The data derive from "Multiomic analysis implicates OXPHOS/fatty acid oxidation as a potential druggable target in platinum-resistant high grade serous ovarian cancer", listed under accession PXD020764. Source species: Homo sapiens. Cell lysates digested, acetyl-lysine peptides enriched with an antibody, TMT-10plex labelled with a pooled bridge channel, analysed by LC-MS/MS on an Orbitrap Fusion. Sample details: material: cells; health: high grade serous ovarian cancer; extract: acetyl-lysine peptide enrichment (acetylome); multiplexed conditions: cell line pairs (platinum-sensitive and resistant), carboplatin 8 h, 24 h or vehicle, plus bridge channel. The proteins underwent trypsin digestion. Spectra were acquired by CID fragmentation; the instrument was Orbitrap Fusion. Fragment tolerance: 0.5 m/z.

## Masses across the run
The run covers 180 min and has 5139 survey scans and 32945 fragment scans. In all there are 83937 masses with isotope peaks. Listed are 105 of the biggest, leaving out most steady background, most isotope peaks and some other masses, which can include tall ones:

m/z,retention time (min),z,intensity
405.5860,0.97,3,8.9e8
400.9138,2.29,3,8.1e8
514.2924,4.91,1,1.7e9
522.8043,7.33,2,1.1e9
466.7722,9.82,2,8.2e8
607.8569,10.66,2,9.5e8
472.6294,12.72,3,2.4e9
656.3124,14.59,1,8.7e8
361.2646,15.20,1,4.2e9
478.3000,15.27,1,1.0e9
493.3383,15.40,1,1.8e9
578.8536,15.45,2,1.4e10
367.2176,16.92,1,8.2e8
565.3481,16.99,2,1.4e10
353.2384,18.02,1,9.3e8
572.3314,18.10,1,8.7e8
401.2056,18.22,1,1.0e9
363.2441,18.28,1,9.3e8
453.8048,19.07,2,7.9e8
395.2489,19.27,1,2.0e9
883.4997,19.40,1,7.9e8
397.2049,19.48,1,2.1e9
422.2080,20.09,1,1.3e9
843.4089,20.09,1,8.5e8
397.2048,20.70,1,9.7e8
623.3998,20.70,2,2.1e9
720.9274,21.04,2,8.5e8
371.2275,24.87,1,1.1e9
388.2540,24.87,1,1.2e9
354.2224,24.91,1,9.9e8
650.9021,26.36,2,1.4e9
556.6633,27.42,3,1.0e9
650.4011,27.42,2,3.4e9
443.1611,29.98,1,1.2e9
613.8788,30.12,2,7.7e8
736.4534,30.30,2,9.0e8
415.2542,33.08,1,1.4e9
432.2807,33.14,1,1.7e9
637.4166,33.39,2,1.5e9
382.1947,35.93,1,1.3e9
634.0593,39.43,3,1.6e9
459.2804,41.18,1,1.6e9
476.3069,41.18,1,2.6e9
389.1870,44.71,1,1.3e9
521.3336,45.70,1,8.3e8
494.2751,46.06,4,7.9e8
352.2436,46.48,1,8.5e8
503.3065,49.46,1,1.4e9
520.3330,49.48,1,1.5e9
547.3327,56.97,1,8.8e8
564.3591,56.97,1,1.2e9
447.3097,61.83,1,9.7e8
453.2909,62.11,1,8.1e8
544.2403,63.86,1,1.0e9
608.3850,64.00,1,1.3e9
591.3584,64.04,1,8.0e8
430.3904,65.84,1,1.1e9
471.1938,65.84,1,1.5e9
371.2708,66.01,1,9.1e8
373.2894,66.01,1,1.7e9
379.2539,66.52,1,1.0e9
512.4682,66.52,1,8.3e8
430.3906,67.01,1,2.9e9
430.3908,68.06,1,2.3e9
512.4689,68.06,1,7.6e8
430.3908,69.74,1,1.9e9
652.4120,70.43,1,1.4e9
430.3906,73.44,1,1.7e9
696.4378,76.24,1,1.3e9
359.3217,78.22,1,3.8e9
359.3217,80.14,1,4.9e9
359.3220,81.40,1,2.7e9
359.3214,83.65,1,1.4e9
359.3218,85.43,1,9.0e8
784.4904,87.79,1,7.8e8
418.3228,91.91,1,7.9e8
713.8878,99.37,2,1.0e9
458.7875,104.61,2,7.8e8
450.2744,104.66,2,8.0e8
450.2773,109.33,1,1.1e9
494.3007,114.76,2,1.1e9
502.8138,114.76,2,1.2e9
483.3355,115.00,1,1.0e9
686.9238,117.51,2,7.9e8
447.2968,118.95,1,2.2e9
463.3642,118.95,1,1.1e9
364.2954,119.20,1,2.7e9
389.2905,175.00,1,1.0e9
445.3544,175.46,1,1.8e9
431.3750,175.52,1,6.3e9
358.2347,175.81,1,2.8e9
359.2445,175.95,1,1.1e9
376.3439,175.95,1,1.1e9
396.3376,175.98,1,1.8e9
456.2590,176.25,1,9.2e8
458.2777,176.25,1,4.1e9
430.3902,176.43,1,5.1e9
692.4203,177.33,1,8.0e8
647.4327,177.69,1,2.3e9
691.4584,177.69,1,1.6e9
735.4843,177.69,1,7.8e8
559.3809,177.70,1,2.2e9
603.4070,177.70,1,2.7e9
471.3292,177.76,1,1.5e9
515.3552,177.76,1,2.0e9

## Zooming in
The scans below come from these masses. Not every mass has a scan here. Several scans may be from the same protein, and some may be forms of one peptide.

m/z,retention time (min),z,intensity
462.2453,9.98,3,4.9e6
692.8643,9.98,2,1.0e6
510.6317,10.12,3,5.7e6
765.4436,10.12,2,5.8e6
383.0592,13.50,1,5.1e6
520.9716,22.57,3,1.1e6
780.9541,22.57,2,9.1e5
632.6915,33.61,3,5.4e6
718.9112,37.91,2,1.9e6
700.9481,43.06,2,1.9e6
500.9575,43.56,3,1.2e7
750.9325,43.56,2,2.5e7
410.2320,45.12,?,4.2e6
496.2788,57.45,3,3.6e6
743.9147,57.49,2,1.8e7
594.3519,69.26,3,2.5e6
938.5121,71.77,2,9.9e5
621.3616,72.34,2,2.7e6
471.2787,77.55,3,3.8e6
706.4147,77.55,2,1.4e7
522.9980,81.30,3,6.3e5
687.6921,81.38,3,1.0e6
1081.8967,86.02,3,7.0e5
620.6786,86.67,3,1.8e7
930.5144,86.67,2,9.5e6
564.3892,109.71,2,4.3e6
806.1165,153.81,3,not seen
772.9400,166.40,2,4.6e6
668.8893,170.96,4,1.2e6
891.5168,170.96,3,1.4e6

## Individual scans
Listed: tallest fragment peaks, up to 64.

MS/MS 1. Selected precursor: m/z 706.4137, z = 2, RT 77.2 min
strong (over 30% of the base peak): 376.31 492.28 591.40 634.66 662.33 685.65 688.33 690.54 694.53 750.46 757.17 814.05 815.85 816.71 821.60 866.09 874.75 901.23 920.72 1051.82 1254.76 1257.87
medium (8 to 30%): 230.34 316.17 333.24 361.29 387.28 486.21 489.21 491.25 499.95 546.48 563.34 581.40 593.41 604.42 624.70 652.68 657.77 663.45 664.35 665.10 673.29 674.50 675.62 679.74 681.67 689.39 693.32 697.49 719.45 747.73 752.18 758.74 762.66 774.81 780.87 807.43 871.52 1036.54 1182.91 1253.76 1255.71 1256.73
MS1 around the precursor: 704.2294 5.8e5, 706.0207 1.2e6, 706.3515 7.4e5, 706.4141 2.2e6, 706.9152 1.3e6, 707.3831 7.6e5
Leading candidate: [+229.1629]-MMVAGFK[+42.0106]K[+229.1629] - firm, 99%
Peak annotations: 333.24 -> a1, 361.29 -> b1, 376.31 -> y1, 492.28 -> b2, 546.48 -> y2, 563.34 -> a3, 591.40 -> b3, 662.33 -> b4, 663.45 -> b4 13C, 697.49 -> precursor-H2O^2, 719.45 -> b5, 750.46 -> y4, 821.60 -> y5, 920.72 -> y6, 1036.54 -> b7, 1051.82 -> y7

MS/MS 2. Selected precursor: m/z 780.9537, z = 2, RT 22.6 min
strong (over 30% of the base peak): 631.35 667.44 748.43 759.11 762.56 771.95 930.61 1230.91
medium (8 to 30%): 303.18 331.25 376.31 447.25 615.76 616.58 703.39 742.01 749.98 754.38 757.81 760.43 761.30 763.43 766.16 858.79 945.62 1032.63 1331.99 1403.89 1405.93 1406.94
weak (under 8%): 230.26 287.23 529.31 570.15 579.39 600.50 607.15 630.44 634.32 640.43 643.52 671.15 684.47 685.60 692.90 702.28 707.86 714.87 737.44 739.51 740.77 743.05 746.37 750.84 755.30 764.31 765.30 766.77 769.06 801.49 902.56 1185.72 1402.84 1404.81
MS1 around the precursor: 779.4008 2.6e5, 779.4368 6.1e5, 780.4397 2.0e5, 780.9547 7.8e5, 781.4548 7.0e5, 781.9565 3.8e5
Leading candidate: [+229.1629]-TPTSSGK[+42.0106]PSAK[+229.1629] - firm, 99%
Peak annotations: 303.18 -> a1, 331.25 -> b1, 376.31 -> y1, 447.25 -> y2, 529.31 -> b3, 615.76 -> y10^2, 631.35 -> y4, 703.39 -> b5, 760.43 -> b6, 771.95 -> precursor-H2O^2, 801.49 -> y5, 902.56 -> a7, 930.61 -> b7, 945.62 -> y7, 1032.63 -> y8, 1185.72 -> b10, 1230.91 -> y10

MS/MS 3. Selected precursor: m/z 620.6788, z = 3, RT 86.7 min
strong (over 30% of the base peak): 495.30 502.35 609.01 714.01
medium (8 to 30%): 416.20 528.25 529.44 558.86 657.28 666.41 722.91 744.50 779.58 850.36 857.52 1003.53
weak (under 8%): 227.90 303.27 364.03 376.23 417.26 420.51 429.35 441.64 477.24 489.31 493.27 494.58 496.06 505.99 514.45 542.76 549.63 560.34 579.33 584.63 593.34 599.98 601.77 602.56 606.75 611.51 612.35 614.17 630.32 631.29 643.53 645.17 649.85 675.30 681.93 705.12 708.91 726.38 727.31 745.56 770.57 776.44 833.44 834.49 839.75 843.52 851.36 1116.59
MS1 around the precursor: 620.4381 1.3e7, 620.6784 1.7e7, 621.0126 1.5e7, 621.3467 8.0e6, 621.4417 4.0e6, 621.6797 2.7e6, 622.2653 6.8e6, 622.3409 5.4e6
Leading candidate: [+229.1629]-QMADTGK[+42.0106]LNTLLQR - firm, 99%
Peak annotations: 303.27 -> y2, 416.20 -> y3, 417.26 -> y3 13C, 429.35 -> y7^2, 502.35 -> b7^2, 542.76 -> y9^2, 558.86 -> b8^2, 593.34 -> y10^2, 630.32 -> y5, 631.29 -> y5 13C, 657.28 -> b4-H2O or b10-H2O^2, 666.41 -> b10^2, 675.30 -> b4, 714.01 -> b11-H2O^2, 722.91 -> b11^2, 726.38 -> y6-H2O, 727.31 -> y6-H2O 13C, 744.50 -> y6, 745.56 -> y6 13C, 770.57 -> b12-H2O^2, 779.58 -> b12^2, 833.44 -> b6, 834.49 -> b13-H2O^2, 843.52 -> b13^2, 857.52 -> y7, 1003.53 -> b7, 1116.59 -> b8

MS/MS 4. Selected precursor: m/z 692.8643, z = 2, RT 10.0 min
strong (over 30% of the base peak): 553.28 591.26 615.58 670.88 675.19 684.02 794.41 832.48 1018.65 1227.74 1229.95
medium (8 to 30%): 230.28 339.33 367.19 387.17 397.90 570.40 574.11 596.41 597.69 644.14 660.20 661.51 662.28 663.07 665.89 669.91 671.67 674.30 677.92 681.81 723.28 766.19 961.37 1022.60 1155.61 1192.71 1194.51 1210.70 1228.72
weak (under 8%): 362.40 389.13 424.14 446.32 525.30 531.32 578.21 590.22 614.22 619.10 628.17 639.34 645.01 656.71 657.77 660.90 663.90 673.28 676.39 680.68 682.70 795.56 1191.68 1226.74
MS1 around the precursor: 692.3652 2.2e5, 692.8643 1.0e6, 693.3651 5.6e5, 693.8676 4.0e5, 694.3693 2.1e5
Leading candidate: [+229.1629]-HGEK[+42.0106]APMTSR - firm, 99%
Peak annotations: 339.33 -> a1, 367.19 -> b1, 397.90 -> b5^2, 424.14 -> b2, 446.32 -> b6^2, 525.30 -> a3, 553.28 -> b3, 591.26 -> y5, 662.28 -> y6, 684.02 -> precursor-H2O^2, 723.28 -> b4, 794.41 -> b5, 795.56 -> b5 13C, 832.48 -> y7, 961.37 -> y8, 1018.65 -> y9, 1022.60 -> b7, 1210.70 -> b9

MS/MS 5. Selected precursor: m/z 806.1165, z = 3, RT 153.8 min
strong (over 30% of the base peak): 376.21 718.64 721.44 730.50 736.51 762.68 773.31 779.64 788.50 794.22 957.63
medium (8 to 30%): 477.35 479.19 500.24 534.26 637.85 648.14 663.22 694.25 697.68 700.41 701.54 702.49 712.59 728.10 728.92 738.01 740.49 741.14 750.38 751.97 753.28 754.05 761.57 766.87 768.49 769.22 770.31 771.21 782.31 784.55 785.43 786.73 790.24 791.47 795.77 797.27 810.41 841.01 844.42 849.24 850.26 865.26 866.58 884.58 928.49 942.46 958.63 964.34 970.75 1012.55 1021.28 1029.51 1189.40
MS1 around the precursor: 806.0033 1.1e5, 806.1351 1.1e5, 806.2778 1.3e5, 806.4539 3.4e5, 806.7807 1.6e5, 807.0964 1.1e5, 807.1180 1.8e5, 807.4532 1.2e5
Leading candidate: [+229.1629]-SPGIIFIPGYLSYMNGTK[+229.1629] - firm, 99%
Peak annotations: 376.21 -> y1, 477.35 -> y2, 534.26 -> y3, 637.85 -> b10^2, 730.50 -> y11^2, 738.01 -> b12^2, 779.64 -> y5, 844.42 -> b6, 942.46 -> y6, 957.63 -> b7, 958.63 -> b7 13C, 970.75 -> b16^2, 1021.28 -> b17^2, 1029.51 -> y7

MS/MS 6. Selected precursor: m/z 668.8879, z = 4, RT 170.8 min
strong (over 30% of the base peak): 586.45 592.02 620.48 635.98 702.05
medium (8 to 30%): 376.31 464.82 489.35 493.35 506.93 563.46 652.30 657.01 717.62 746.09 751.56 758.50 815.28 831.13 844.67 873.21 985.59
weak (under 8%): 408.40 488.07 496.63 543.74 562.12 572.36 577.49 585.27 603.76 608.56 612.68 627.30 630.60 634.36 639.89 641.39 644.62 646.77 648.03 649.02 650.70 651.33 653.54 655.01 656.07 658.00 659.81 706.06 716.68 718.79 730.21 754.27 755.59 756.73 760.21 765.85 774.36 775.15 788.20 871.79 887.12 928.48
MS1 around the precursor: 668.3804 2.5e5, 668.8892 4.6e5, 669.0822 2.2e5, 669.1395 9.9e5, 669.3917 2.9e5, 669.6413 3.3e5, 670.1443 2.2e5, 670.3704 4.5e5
Leading candidate: [+229.1629]-TAATAGIIGWVYGGIPAFIHAK[+229.1629] - firm, 99%
Peak annotations: 376.31 -> y1, 464.82 -> b8^2, 493.35 -> b9^2, 506.93 -> y7^2, 563.46 -> y8^2 or y13^3, 586.45 -> b10^2, 592.02 -> y9^2, 620.48 -> y10^2 or y15^3, 635.98 -> b11^2, 702.05 -> y11^2, 717.62 -> b12^2, 746.09 -> b13^2, 751.56 -> y12^2, 815.28 -> b7, 831.13 -> b15^2, 844.67 -> y5 or y13^2, 873.21 -> y14^2, 928.48 -> b8, 985.59 -> b9

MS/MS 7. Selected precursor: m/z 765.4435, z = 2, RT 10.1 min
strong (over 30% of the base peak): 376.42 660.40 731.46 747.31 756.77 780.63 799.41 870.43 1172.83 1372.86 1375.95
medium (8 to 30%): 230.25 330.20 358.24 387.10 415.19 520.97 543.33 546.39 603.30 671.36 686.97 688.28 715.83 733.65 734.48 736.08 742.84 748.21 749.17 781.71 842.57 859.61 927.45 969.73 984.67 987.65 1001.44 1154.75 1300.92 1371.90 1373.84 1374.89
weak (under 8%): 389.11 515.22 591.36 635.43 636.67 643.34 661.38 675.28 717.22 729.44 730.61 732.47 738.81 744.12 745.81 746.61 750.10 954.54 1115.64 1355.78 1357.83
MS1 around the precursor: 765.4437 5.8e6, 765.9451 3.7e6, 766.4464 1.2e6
Leading candidate: [+229.1629]-QGQQQAGGK[+42.0106]K[+229.1629] - firm, 99%
Peak annotations: 330.20 -> a1, 358.24 -> b1, 376.42 -> y1, 415.19 -> b2, 515.22 -> a3, 543.33 -> b3, 546.39 -> y2, 603.30 -> y3, 660.40 -> y4, 661.38 -> y4 13C, 671.36 -> b4, 731.46 -> y5, 732.47 -> y5 13C, 756.77 -> precursor-H2O^2, 799.41 -> b5, 842.57 -> y6-NH3 or a6, 859.61 -> y6, 870.43 -> b6, 927.45 -> b7, 987.65 -> y7, 1115.64 -> y8, 1172.83 -> y9

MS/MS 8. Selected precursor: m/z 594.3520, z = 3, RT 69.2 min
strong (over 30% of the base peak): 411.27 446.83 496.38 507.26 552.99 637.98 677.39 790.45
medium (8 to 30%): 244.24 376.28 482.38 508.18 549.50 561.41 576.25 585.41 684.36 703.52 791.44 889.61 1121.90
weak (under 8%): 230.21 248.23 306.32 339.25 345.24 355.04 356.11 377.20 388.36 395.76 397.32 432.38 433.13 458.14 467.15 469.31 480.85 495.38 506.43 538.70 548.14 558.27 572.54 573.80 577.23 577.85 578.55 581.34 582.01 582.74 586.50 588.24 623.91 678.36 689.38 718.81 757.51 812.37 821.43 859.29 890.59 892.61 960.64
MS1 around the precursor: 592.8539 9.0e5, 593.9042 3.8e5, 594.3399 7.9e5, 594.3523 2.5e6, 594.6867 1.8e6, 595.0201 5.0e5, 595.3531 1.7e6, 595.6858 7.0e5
Leading candidate: [+229.1629]-DLPEHAVLK[+42.0106]MK[+229.1629] - firm, 99%
Peak annotations: 339.25 -> y3^2, 345.24 -> b1, 376.28 -> y1, 377.20 -> y1 13C, 395.76 -> y4^2, 411.27 -> b5^2, 446.83 -> b6^2, 480.85 -> y6^2, 496.38 -> b7^2, 507.26 -> y2, 508.18 -> y2 13C, 549.50 -> y7^2, 552.99 -> b8^2, 637.98 -> b9^2, 677.39 -> y3, 678.36 -> y3 13C, 684.36 -> b4, 703.52 -> b10^2, 790.45 -> y4, 791.44 -> y4 13C, 821.43 -> b5, 889.61 -> y5, 890.59 -> y5 13C, 892.61 -> b6, 960.64 -> y6

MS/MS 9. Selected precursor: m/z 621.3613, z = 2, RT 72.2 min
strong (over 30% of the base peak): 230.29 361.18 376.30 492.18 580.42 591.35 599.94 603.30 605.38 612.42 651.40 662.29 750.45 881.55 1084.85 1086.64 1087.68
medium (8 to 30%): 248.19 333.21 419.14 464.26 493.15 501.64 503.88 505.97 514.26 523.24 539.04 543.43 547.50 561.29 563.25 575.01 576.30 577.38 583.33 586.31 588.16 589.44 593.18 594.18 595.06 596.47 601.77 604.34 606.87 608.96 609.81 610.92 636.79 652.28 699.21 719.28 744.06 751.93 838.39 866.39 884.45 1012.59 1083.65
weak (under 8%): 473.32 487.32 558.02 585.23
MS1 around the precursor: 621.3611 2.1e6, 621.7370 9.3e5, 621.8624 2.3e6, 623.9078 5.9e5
Against scan 1, the neutral mass is about 170.10 Da lighter. The peaks in common include scan 1's b1, b2, b3, b4, b5 and y1. Shifted by that mass: that scan's b7 to 866.39 (b6 here), y4 to 580.42 (y3 here), y5 to 651.40 (y4 here), y6 to 750.45 (y5 here), y7 to 881.55 (y6 here).
Leading candidate: [+229.1629]-MMVAGFK[+229.1629] - firm, 99%
Peak annotations: 333.21 -> a1, 361.18 -> b1, 376.30 -> y1, 464.26 -> a2, 492.18 -> b2, 493.15 -> b2 13C, 523.24 -> y2, 563.25 -> a3, 580.42 -> y3, 591.35 -> b3, 612.42 -> precursor-H2O^2, 651.40 -> y4, 652.28 -> y4 13C, 662.29 -> b4, 719.28 -> b5, 750.45 -> y5, 838.39 -> a6, 866.39 -> b6, 881.55 -> y6

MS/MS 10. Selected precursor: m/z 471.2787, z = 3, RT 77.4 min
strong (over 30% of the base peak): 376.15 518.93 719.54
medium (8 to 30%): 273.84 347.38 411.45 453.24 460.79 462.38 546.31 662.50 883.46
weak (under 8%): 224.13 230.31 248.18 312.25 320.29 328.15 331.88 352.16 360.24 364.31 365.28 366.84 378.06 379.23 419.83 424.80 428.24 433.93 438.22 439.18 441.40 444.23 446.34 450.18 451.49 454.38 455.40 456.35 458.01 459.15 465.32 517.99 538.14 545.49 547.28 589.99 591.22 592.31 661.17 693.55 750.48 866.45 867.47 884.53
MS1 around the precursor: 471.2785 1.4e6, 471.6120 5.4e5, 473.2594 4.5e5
The same neutral mass as scan 1, in a different charge state and at about the same time. Shared peaks include that scan's b3, b4, b5, y1 and y2.
Leading candidate: [+229.1629]-MMVAGFK[+42.0106]K[+229.1629] - firm, 99%
Peak annotations: 273.84 -> y2^2, 331.88 -> b4^2, 347.38 -> y3^2, 360.24 -> b5^2, 376.15 -> y1, 411.45 -> y5^2, 433.93 -> b6^2, 460.79 -> y6^2, 465.32 -> precursor-H2O^3, 518.93 -> b7^2, 546.31 -> y2, 547.28 -> y2 13C, 591.22 -> b3, 592.31 -> b3 13C, 662.50 -> b4, 719.54 -> b5, 866.45 -> b6, 867.47 -> b6 13C

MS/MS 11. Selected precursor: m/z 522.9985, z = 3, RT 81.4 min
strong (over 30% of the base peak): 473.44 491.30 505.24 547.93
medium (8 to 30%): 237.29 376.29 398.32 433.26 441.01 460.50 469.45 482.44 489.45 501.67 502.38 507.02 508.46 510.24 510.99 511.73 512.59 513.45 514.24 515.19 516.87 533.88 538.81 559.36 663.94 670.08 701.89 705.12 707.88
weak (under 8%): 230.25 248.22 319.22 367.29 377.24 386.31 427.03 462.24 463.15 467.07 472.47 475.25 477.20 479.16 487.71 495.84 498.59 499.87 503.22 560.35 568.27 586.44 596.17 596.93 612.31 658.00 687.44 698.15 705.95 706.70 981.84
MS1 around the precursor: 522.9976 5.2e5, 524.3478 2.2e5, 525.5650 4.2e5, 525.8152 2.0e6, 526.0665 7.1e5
Leading candidate: [+229.1629]-RIAYFTLPK[+229.1629] - firm, 98%
Peak annotations: 237.29 -> y2^2, 367.29 -> b4^2, 376.29 -> y1, 377.24 -> y1 13C, 386.31 -> b1, 441.01 -> b5^2, 473.44 -> y2, 482.44 -> b6-H2O^2 or b2-NH3, 491.30 -> b6^2, 538.81 -> b7-H2O^2, 547.93 -> b7^2, 586.44 -> y3, 687.44 -> y4

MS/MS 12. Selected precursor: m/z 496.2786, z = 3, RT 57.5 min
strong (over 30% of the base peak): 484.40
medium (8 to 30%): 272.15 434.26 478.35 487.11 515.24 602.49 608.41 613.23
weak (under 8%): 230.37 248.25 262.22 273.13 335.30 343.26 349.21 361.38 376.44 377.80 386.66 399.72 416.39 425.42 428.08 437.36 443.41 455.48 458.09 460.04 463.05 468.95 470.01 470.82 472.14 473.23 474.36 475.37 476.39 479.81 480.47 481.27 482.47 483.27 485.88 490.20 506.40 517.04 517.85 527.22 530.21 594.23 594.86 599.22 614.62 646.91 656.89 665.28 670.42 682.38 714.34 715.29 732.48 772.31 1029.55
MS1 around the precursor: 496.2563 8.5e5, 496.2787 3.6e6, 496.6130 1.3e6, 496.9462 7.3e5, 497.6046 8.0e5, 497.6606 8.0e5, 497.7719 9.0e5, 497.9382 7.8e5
Leading candidate: [+229.1629]-LPSSTK[+42.0106]SGWPR - firm, 99%
Peak annotations: 272.15 -> y2, 386.66 -> y6^2, 434.26 -> b6-H2O^2, 437.36 -> y7^2, 443.41 -> b6^2, 458.09 -> y3, 487.11 -> b7^2, 515.24 -> y4 or b8^2, 602.49 -> y5, 608.41 -> b9^2, 656.89 -> b10^2, 715.29 -> b5, 772.31 -> y6

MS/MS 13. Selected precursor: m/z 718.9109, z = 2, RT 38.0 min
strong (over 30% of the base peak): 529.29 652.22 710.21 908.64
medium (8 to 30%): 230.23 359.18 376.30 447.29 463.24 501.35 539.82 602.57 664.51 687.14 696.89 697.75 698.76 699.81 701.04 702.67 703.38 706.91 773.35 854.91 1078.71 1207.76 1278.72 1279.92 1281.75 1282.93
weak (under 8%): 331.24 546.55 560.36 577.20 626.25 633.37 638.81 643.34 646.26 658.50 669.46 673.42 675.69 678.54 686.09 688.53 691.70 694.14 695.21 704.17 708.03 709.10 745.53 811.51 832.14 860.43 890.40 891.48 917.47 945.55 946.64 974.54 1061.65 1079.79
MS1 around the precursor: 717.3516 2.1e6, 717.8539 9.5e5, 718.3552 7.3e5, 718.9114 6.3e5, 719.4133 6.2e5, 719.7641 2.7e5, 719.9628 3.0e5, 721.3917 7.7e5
Leading candidate: [+229.1629]-EK[+42.0106]PFSNSK[+229.1629] - firm, 99%
Peak annotations: 331.24 -> a1, 359.18 -> b1, 376.30 -> y1, 463.24 -> y2, 501.35 -> a2, 529.29 -> b2, 539.82 -> y7^2, 560.36 -> y3-NH3, 577.20 -> y3, 626.25 -> b3, 646.26 -> y4-H2O, 664.51 -> y4, 710.21 -> precursor-H2O^2, 745.53 -> a4, 773.35 -> b4, 811.51 -> y5, 860.43 -> b5, 890.40 -> y6-H2O, 908.64 -> y6, 974.54 -> b6, 1078.71 -> y7, 1079.79 -> y7 13C

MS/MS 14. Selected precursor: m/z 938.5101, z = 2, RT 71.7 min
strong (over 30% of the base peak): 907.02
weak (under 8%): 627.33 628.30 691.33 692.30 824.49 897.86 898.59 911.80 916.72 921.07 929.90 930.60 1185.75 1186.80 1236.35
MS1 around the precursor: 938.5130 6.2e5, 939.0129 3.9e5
Leading candidate: [+229.1629]-QM[+15.9949]ADTGK[+42.0106]LNTLLQR - tentative, 60%
Peak annotations: 691.33 -> b4, 692.30 -> b4 13C, 1185.75 -> y10

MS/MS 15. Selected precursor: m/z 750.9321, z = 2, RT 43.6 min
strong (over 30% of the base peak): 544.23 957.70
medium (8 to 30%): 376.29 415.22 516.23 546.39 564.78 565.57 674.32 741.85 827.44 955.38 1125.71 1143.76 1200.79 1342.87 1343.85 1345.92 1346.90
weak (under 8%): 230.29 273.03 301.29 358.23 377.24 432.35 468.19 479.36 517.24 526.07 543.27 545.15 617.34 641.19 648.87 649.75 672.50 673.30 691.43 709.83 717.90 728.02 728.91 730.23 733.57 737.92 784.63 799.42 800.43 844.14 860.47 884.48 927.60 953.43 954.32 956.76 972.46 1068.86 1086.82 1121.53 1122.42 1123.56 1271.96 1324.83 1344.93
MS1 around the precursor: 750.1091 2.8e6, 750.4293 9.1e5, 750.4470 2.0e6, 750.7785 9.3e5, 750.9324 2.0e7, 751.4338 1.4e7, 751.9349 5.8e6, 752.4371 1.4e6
Leading candidate: [+229.1629]-AGGEPWGAK[+42.0106]K[+229.1629] - firm, 99%
Peak annotations: 301.29 -> b1, 376.29 -> y1, 377.24 -> y1 13C, 415.22 -> b3, 479.36 -> y6^2, 516.23 -> a4, 544.23 -> b4, 545.15 -> b4 13C, 546.39 -> y2, 617.34 -> y3, 641.19 -> b5, 674.32 -> y4, 741.85 -> precursor-H2O^2, 799.42 -> a6, 827.44 -> b6, 860.47 -> y5, 884.48 -> b7, 927.60 -> a8, 955.38 -> b8, 957.70 -> y6, 1086.82 -> y7, 1125.71 -> b9 or y8-H2O, 1143.76 -> y8, 1200.79 -> y9

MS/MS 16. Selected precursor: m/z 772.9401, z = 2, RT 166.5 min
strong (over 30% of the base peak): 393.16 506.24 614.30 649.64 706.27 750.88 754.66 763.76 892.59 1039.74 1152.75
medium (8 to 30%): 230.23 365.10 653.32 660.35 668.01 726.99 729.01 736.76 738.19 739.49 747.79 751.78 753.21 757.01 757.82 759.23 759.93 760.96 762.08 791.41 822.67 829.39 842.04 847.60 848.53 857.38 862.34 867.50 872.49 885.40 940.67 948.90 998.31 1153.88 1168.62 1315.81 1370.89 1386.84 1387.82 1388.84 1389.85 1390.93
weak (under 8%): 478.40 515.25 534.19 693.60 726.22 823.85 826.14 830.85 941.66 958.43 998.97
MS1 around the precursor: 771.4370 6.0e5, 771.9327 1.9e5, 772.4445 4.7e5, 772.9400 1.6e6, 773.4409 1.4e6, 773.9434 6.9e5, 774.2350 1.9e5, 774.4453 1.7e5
Leading candidate: [+229.1629]-YIFTMLSTLAR - firm, 99%
Peak annotations: 365.10 -> a1, 393.16 -> b1, 478.40 -> a2, 506.24 -> b2, 653.32 -> b3, 660.35 -> y6, 763.76 -> precursor-H2O^2, 791.41 -> y7, 867.50 -> b5-H2O, 885.40 -> b5, 892.59 -> y8, 1039.74 -> y9, 1152.75 -> y10, 1153.88 -> y10 13C, 1168.62 -> b8-H2O

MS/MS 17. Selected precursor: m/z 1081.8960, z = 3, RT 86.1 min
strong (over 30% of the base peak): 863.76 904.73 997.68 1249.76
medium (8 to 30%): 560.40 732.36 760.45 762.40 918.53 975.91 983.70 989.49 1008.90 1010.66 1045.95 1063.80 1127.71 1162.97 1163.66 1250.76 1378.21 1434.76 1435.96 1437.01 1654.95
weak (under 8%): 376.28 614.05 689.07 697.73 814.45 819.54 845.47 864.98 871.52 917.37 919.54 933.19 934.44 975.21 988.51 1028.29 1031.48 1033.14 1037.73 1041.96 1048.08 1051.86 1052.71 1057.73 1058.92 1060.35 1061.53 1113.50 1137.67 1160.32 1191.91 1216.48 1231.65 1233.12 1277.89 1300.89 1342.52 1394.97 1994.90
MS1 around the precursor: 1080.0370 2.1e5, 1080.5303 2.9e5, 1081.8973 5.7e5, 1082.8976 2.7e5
Leading candidate: [+229.1629]-GVEVTVGHEQEEGGK[+42.0106]WPYAGTAEAIK[+229.1629] selected as M+1 - firm, 99%
Peak annotations: 376.28 -> y1, 560.40 -> y3, 760.45 -> y5, 762.40 -> b12^2, 814.45 -> b6, 819.54 -> b14^2, 871.52 -> b7, 904.73 -> b15^2, 918.53 -> y7, 919.54 -> y7 13C, 988.51 -> b16-H2O^2, 989.49 -> y8 or y16^2, 997.68 -> b16^2, 1045.95 -> b17^2, 1127.71 -> b18^2, 1137.67 -> b9, 1162.97 -> b19^2, 1191.91 -> b20^2, 1231.65 -> y10-H2O, 1233.12 -> b21-H2O^2, 1249.76 -> y10, 1250.76 -> y10 13C, 1277.89 -> b22^2, 1435.96 -> y11, 1437.01 -> y11 13C

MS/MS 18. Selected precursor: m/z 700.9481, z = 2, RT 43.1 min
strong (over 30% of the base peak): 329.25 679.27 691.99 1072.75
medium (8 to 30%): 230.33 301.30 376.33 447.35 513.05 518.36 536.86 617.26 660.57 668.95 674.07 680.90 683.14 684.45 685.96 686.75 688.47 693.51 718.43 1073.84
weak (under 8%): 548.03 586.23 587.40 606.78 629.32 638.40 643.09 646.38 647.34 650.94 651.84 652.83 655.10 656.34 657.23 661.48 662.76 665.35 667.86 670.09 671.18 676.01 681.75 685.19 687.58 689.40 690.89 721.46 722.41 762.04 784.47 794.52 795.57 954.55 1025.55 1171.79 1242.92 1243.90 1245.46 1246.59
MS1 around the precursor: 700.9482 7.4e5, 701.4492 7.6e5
Leading candidate: [+229.1629]-VPSK[+42.0106]TVAAK[+229.1629] - firm, 99%
Peak annotations: 301.30 -> a1, 329.25 -> b1, 376.33 -> y1, 447.35 -> y2, 518.36 -> y3, 536.86 -> y8^2, 665.35 -> b4-H2O, 691.99 -> precursor-H2O^2, 718.43 -> y5, 784.47 -> b5, 954.55 -> b7, 1025.55 -> b8, 1072.75 -> y8, 1073.84 -> y8 13C

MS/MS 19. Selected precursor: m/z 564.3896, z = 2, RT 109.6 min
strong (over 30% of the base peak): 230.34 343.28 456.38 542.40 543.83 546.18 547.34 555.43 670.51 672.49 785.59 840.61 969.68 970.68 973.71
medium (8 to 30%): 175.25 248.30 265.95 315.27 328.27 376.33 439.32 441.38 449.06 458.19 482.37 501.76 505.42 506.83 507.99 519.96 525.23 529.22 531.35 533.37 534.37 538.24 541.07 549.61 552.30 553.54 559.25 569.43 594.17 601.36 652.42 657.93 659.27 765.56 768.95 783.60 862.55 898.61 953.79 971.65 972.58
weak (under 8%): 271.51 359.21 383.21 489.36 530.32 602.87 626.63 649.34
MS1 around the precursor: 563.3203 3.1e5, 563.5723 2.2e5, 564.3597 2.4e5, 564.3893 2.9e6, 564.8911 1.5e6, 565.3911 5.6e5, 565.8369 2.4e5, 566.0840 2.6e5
Leading candidate: [+229.1629]-ILLTLGIR - firm, 99%
Peak annotations: 175.25 -> y1, 315.27 -> a1, 328.27 -> y3-NH3, 343.28 -> b1, 456.38 -> b2, 555.43 -> precursor-H2O^2, 559.25 -> y5, 569.43 -> b3, 652.42 -> b4-H2O, 670.51 -> b4, 672.49 -> y6, 765.56 -> b5-H2O, 783.60 -> b5, 785.59 -> y7, 840.61 -> b6, 953.79 -> b7

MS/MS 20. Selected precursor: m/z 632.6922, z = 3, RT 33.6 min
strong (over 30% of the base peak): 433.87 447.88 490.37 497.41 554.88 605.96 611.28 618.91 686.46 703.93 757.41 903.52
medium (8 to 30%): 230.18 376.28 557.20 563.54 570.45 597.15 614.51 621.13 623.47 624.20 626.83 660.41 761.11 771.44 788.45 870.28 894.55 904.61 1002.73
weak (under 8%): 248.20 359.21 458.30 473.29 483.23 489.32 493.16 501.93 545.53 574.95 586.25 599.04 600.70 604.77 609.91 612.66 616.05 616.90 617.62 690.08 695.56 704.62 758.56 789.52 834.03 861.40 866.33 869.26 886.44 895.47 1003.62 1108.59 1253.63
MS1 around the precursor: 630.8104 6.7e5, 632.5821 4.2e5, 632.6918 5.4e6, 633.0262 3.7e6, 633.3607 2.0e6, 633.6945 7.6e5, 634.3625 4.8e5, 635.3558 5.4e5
Leading candidate: [+229.1629]-EVVEAHVDQK[+42.0106]NK[+229.1629] - firm, 99%
Peak annotations: 376.28 -> y1, 447.88 -> b6^2, 458.30 -> b2, 473.29 -> y2-NH3, 490.37 -> y2, 497.41 -> b7^2, 501.93 -> y6^2, 554.88 -> b8^2, 570.45 -> y7^2, 605.96 -> y8^2, 609.91 -> b9-H2O^2, 618.91 -> b9^2, 626.83 -> precursor-H2O^3, 660.41 -> y3, 686.46 -> b4, 703.93 -> b10^2, 757.41 -> b5, 758.56 -> b5 13C, 761.11 -> b11^2, 771.44 -> y4-NH3, 788.45 -> y4, 789.52 -> y4 13C, 886.44 -> y5-NH3, 894.55 -> b6, 895.47 -> b6 13C, 903.52 -> y5, 904.61 -> y5 13C, 1002.73 -> y6, 1003.62 -> y6 13C, 1108.59 -> b8

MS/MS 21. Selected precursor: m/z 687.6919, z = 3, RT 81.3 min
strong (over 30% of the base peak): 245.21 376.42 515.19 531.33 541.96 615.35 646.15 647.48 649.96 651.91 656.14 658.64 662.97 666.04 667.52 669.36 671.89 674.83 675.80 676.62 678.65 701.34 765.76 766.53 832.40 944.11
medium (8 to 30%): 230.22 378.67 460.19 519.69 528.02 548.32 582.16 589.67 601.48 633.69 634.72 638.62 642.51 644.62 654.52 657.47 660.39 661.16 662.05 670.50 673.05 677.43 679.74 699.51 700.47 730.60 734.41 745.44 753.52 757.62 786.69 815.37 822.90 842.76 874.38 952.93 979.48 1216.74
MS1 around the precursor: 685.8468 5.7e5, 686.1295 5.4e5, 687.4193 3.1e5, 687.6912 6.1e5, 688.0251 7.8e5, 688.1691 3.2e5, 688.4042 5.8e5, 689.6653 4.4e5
Leading candidate: [+229.1629]-RQIEYYFSVDNLER - firm, 99%
Peak annotations: 378.67 -> b4^2, 460.19 -> b5^2, 531.33 -> y4, 541.96 -> b6^2, 615.35 -> b7^2, 646.15 -> y5, 658.64 -> b8^2, 699.51 -> b9-H2O^2, 745.44 -> y6, 765.76 -> b10^2, 822.90 -> b11^2, 832.40 -> y7, 944.11 -> b13^2, 979.48 -> y8

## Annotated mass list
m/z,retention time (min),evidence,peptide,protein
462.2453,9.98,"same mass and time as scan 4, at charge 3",[+229.1629]-HGEK[+42.0106]APMTSR,SP100
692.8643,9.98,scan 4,[+229.1629]-HGEK[+42.0106]APMTSR,SP100
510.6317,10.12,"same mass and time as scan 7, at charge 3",[+229.1629]-QGQQQAGGK[+42.0106]K[+229.1629],HNRNPU
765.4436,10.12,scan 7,[+229.1629]-QGQQQAGGK[+42.0106]K[+229.1629],HNRNPU
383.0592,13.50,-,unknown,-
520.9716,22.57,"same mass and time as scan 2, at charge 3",[+229.1629]-TPTSSGK[+42.0106]PSAK[+229.1629],TOP2B
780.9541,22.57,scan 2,[+229.1629]-TPTSSGK[+42.0106]PSAK[+229.1629],TOP2B
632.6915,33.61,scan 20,[+229.1629]-EVVEAHVDQK[+42.0106]NK[+229.1629],GATD3
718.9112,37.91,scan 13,[+229.1629]-EK[+42.0106]PFSNSK[+229.1629],SP100
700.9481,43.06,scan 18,[+229.1629]-VPSK[+42.0106]TVAAK[+229.1629],TOP2B
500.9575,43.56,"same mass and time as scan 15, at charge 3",[+229.1629]-AGGEPWGAK[+42.0106]K[+229.1629],CCAR2
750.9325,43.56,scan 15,[+229.1629]-AGGEPWGAK[+42.0106]K[+229.1629],CCAR2
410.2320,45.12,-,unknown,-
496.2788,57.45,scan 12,[+229.1629]-LPSSTK[+42.0106]SGWPR,JADE2
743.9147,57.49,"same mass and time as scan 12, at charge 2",[+229.1629]-LPSSTK[+42.0106]SGWPR,JADE2
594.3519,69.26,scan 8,[+229.1629]-DLPEHAVLK[+42.0106]MK[+229.1629],HNRNPU
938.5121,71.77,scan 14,[+229.1629]-QM[+15.9949]ADTGK[+42.0106]LNTLLQR (uncertain),"HNRNPU, if the peptide is right"
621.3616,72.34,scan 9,[+229.1629]-MMVAGFK[+229.1629],HNRNPU
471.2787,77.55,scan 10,[+229.1629]-MMVAGFK[+42.0106]K[+229.1629],HNRNPU
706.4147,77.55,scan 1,[+229.1629]-MMVAGFK[+42.0106]K[+229.1629],HNRNPU
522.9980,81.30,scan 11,[+229.1629]-RIAYFTLPK[+229.1629],UPF1
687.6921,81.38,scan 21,[+229.1629]-RQIEYYFSVDNLER,LARP1
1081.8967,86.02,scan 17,[+229.1629]-GVEVTVGHEQEEGGK[+42.0106]WPYAGTAEAIK[+229.1629] selected as M+1,GATD3
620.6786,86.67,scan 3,[+229.1629]-QMADTGK[+42.0106]LNTLLQR,HNRNPU
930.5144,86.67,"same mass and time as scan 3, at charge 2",[+229.1629]-QMADTGK[+42.0106]LNTLLQR,HNRNPU
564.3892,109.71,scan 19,[+229.1629]-ILLTLGIR,CCAR2
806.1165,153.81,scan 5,[+229.1629]-SPGIIFIPGYLSYMNGTK[+229.1629],ABHD10
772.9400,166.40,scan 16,[+229.1629]-YIFTMLSTLAR,TOP2B
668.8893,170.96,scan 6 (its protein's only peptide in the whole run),[+229.1629]-TAATAGIIGWVYGGIPAFIHAK[+229.1629],TIMMDC1 (rests on one peptide)
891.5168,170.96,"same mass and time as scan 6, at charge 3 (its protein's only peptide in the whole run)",[+229.1629]-TAATAGIIGWVYGGIPAFIHAK[+229.1629],TIMMDC1 (rests on one peptide)

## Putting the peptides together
- Scans 1, 3, 7, 8, 9 and 10: 5 peptides of Heterogeneous nuclear ribonucleoprotein U (HNRNPU, Q00839). These scans cover residues 205-214, 537-558 and 627-637 of its 825 residues. Scan 14 may belong here too.
- Scans 2, 16 and 18: 3 peptides of DNA topoisomerase 2-beta (TOP2B, Q02880). These scans cover residues 826-836, 1317-1327 and 1487-1495 of its 1626 residues.
- Scans 4 and 13: 2 peptides of Nuclear autoantigen Sp-100 (SP100, P23497). These scans cover residues 299-306 and 427-436 of its 879 residues.
- Scans 15 and 19: 2 peptides of Cell cycle and apoptosis regulator protein 2 (CCAR2, Q8N163). These scans cover residues 207-216 and 728-735 of its 923 residues.
- Scans 17 and 20: 2 peptides of Glutamine amidotransferase-like class 1 domain-containing protein 3, mitochondrial (GATD3, P0DPI2). These scans cover residues 189-214 and 224-235 of its 268 residues.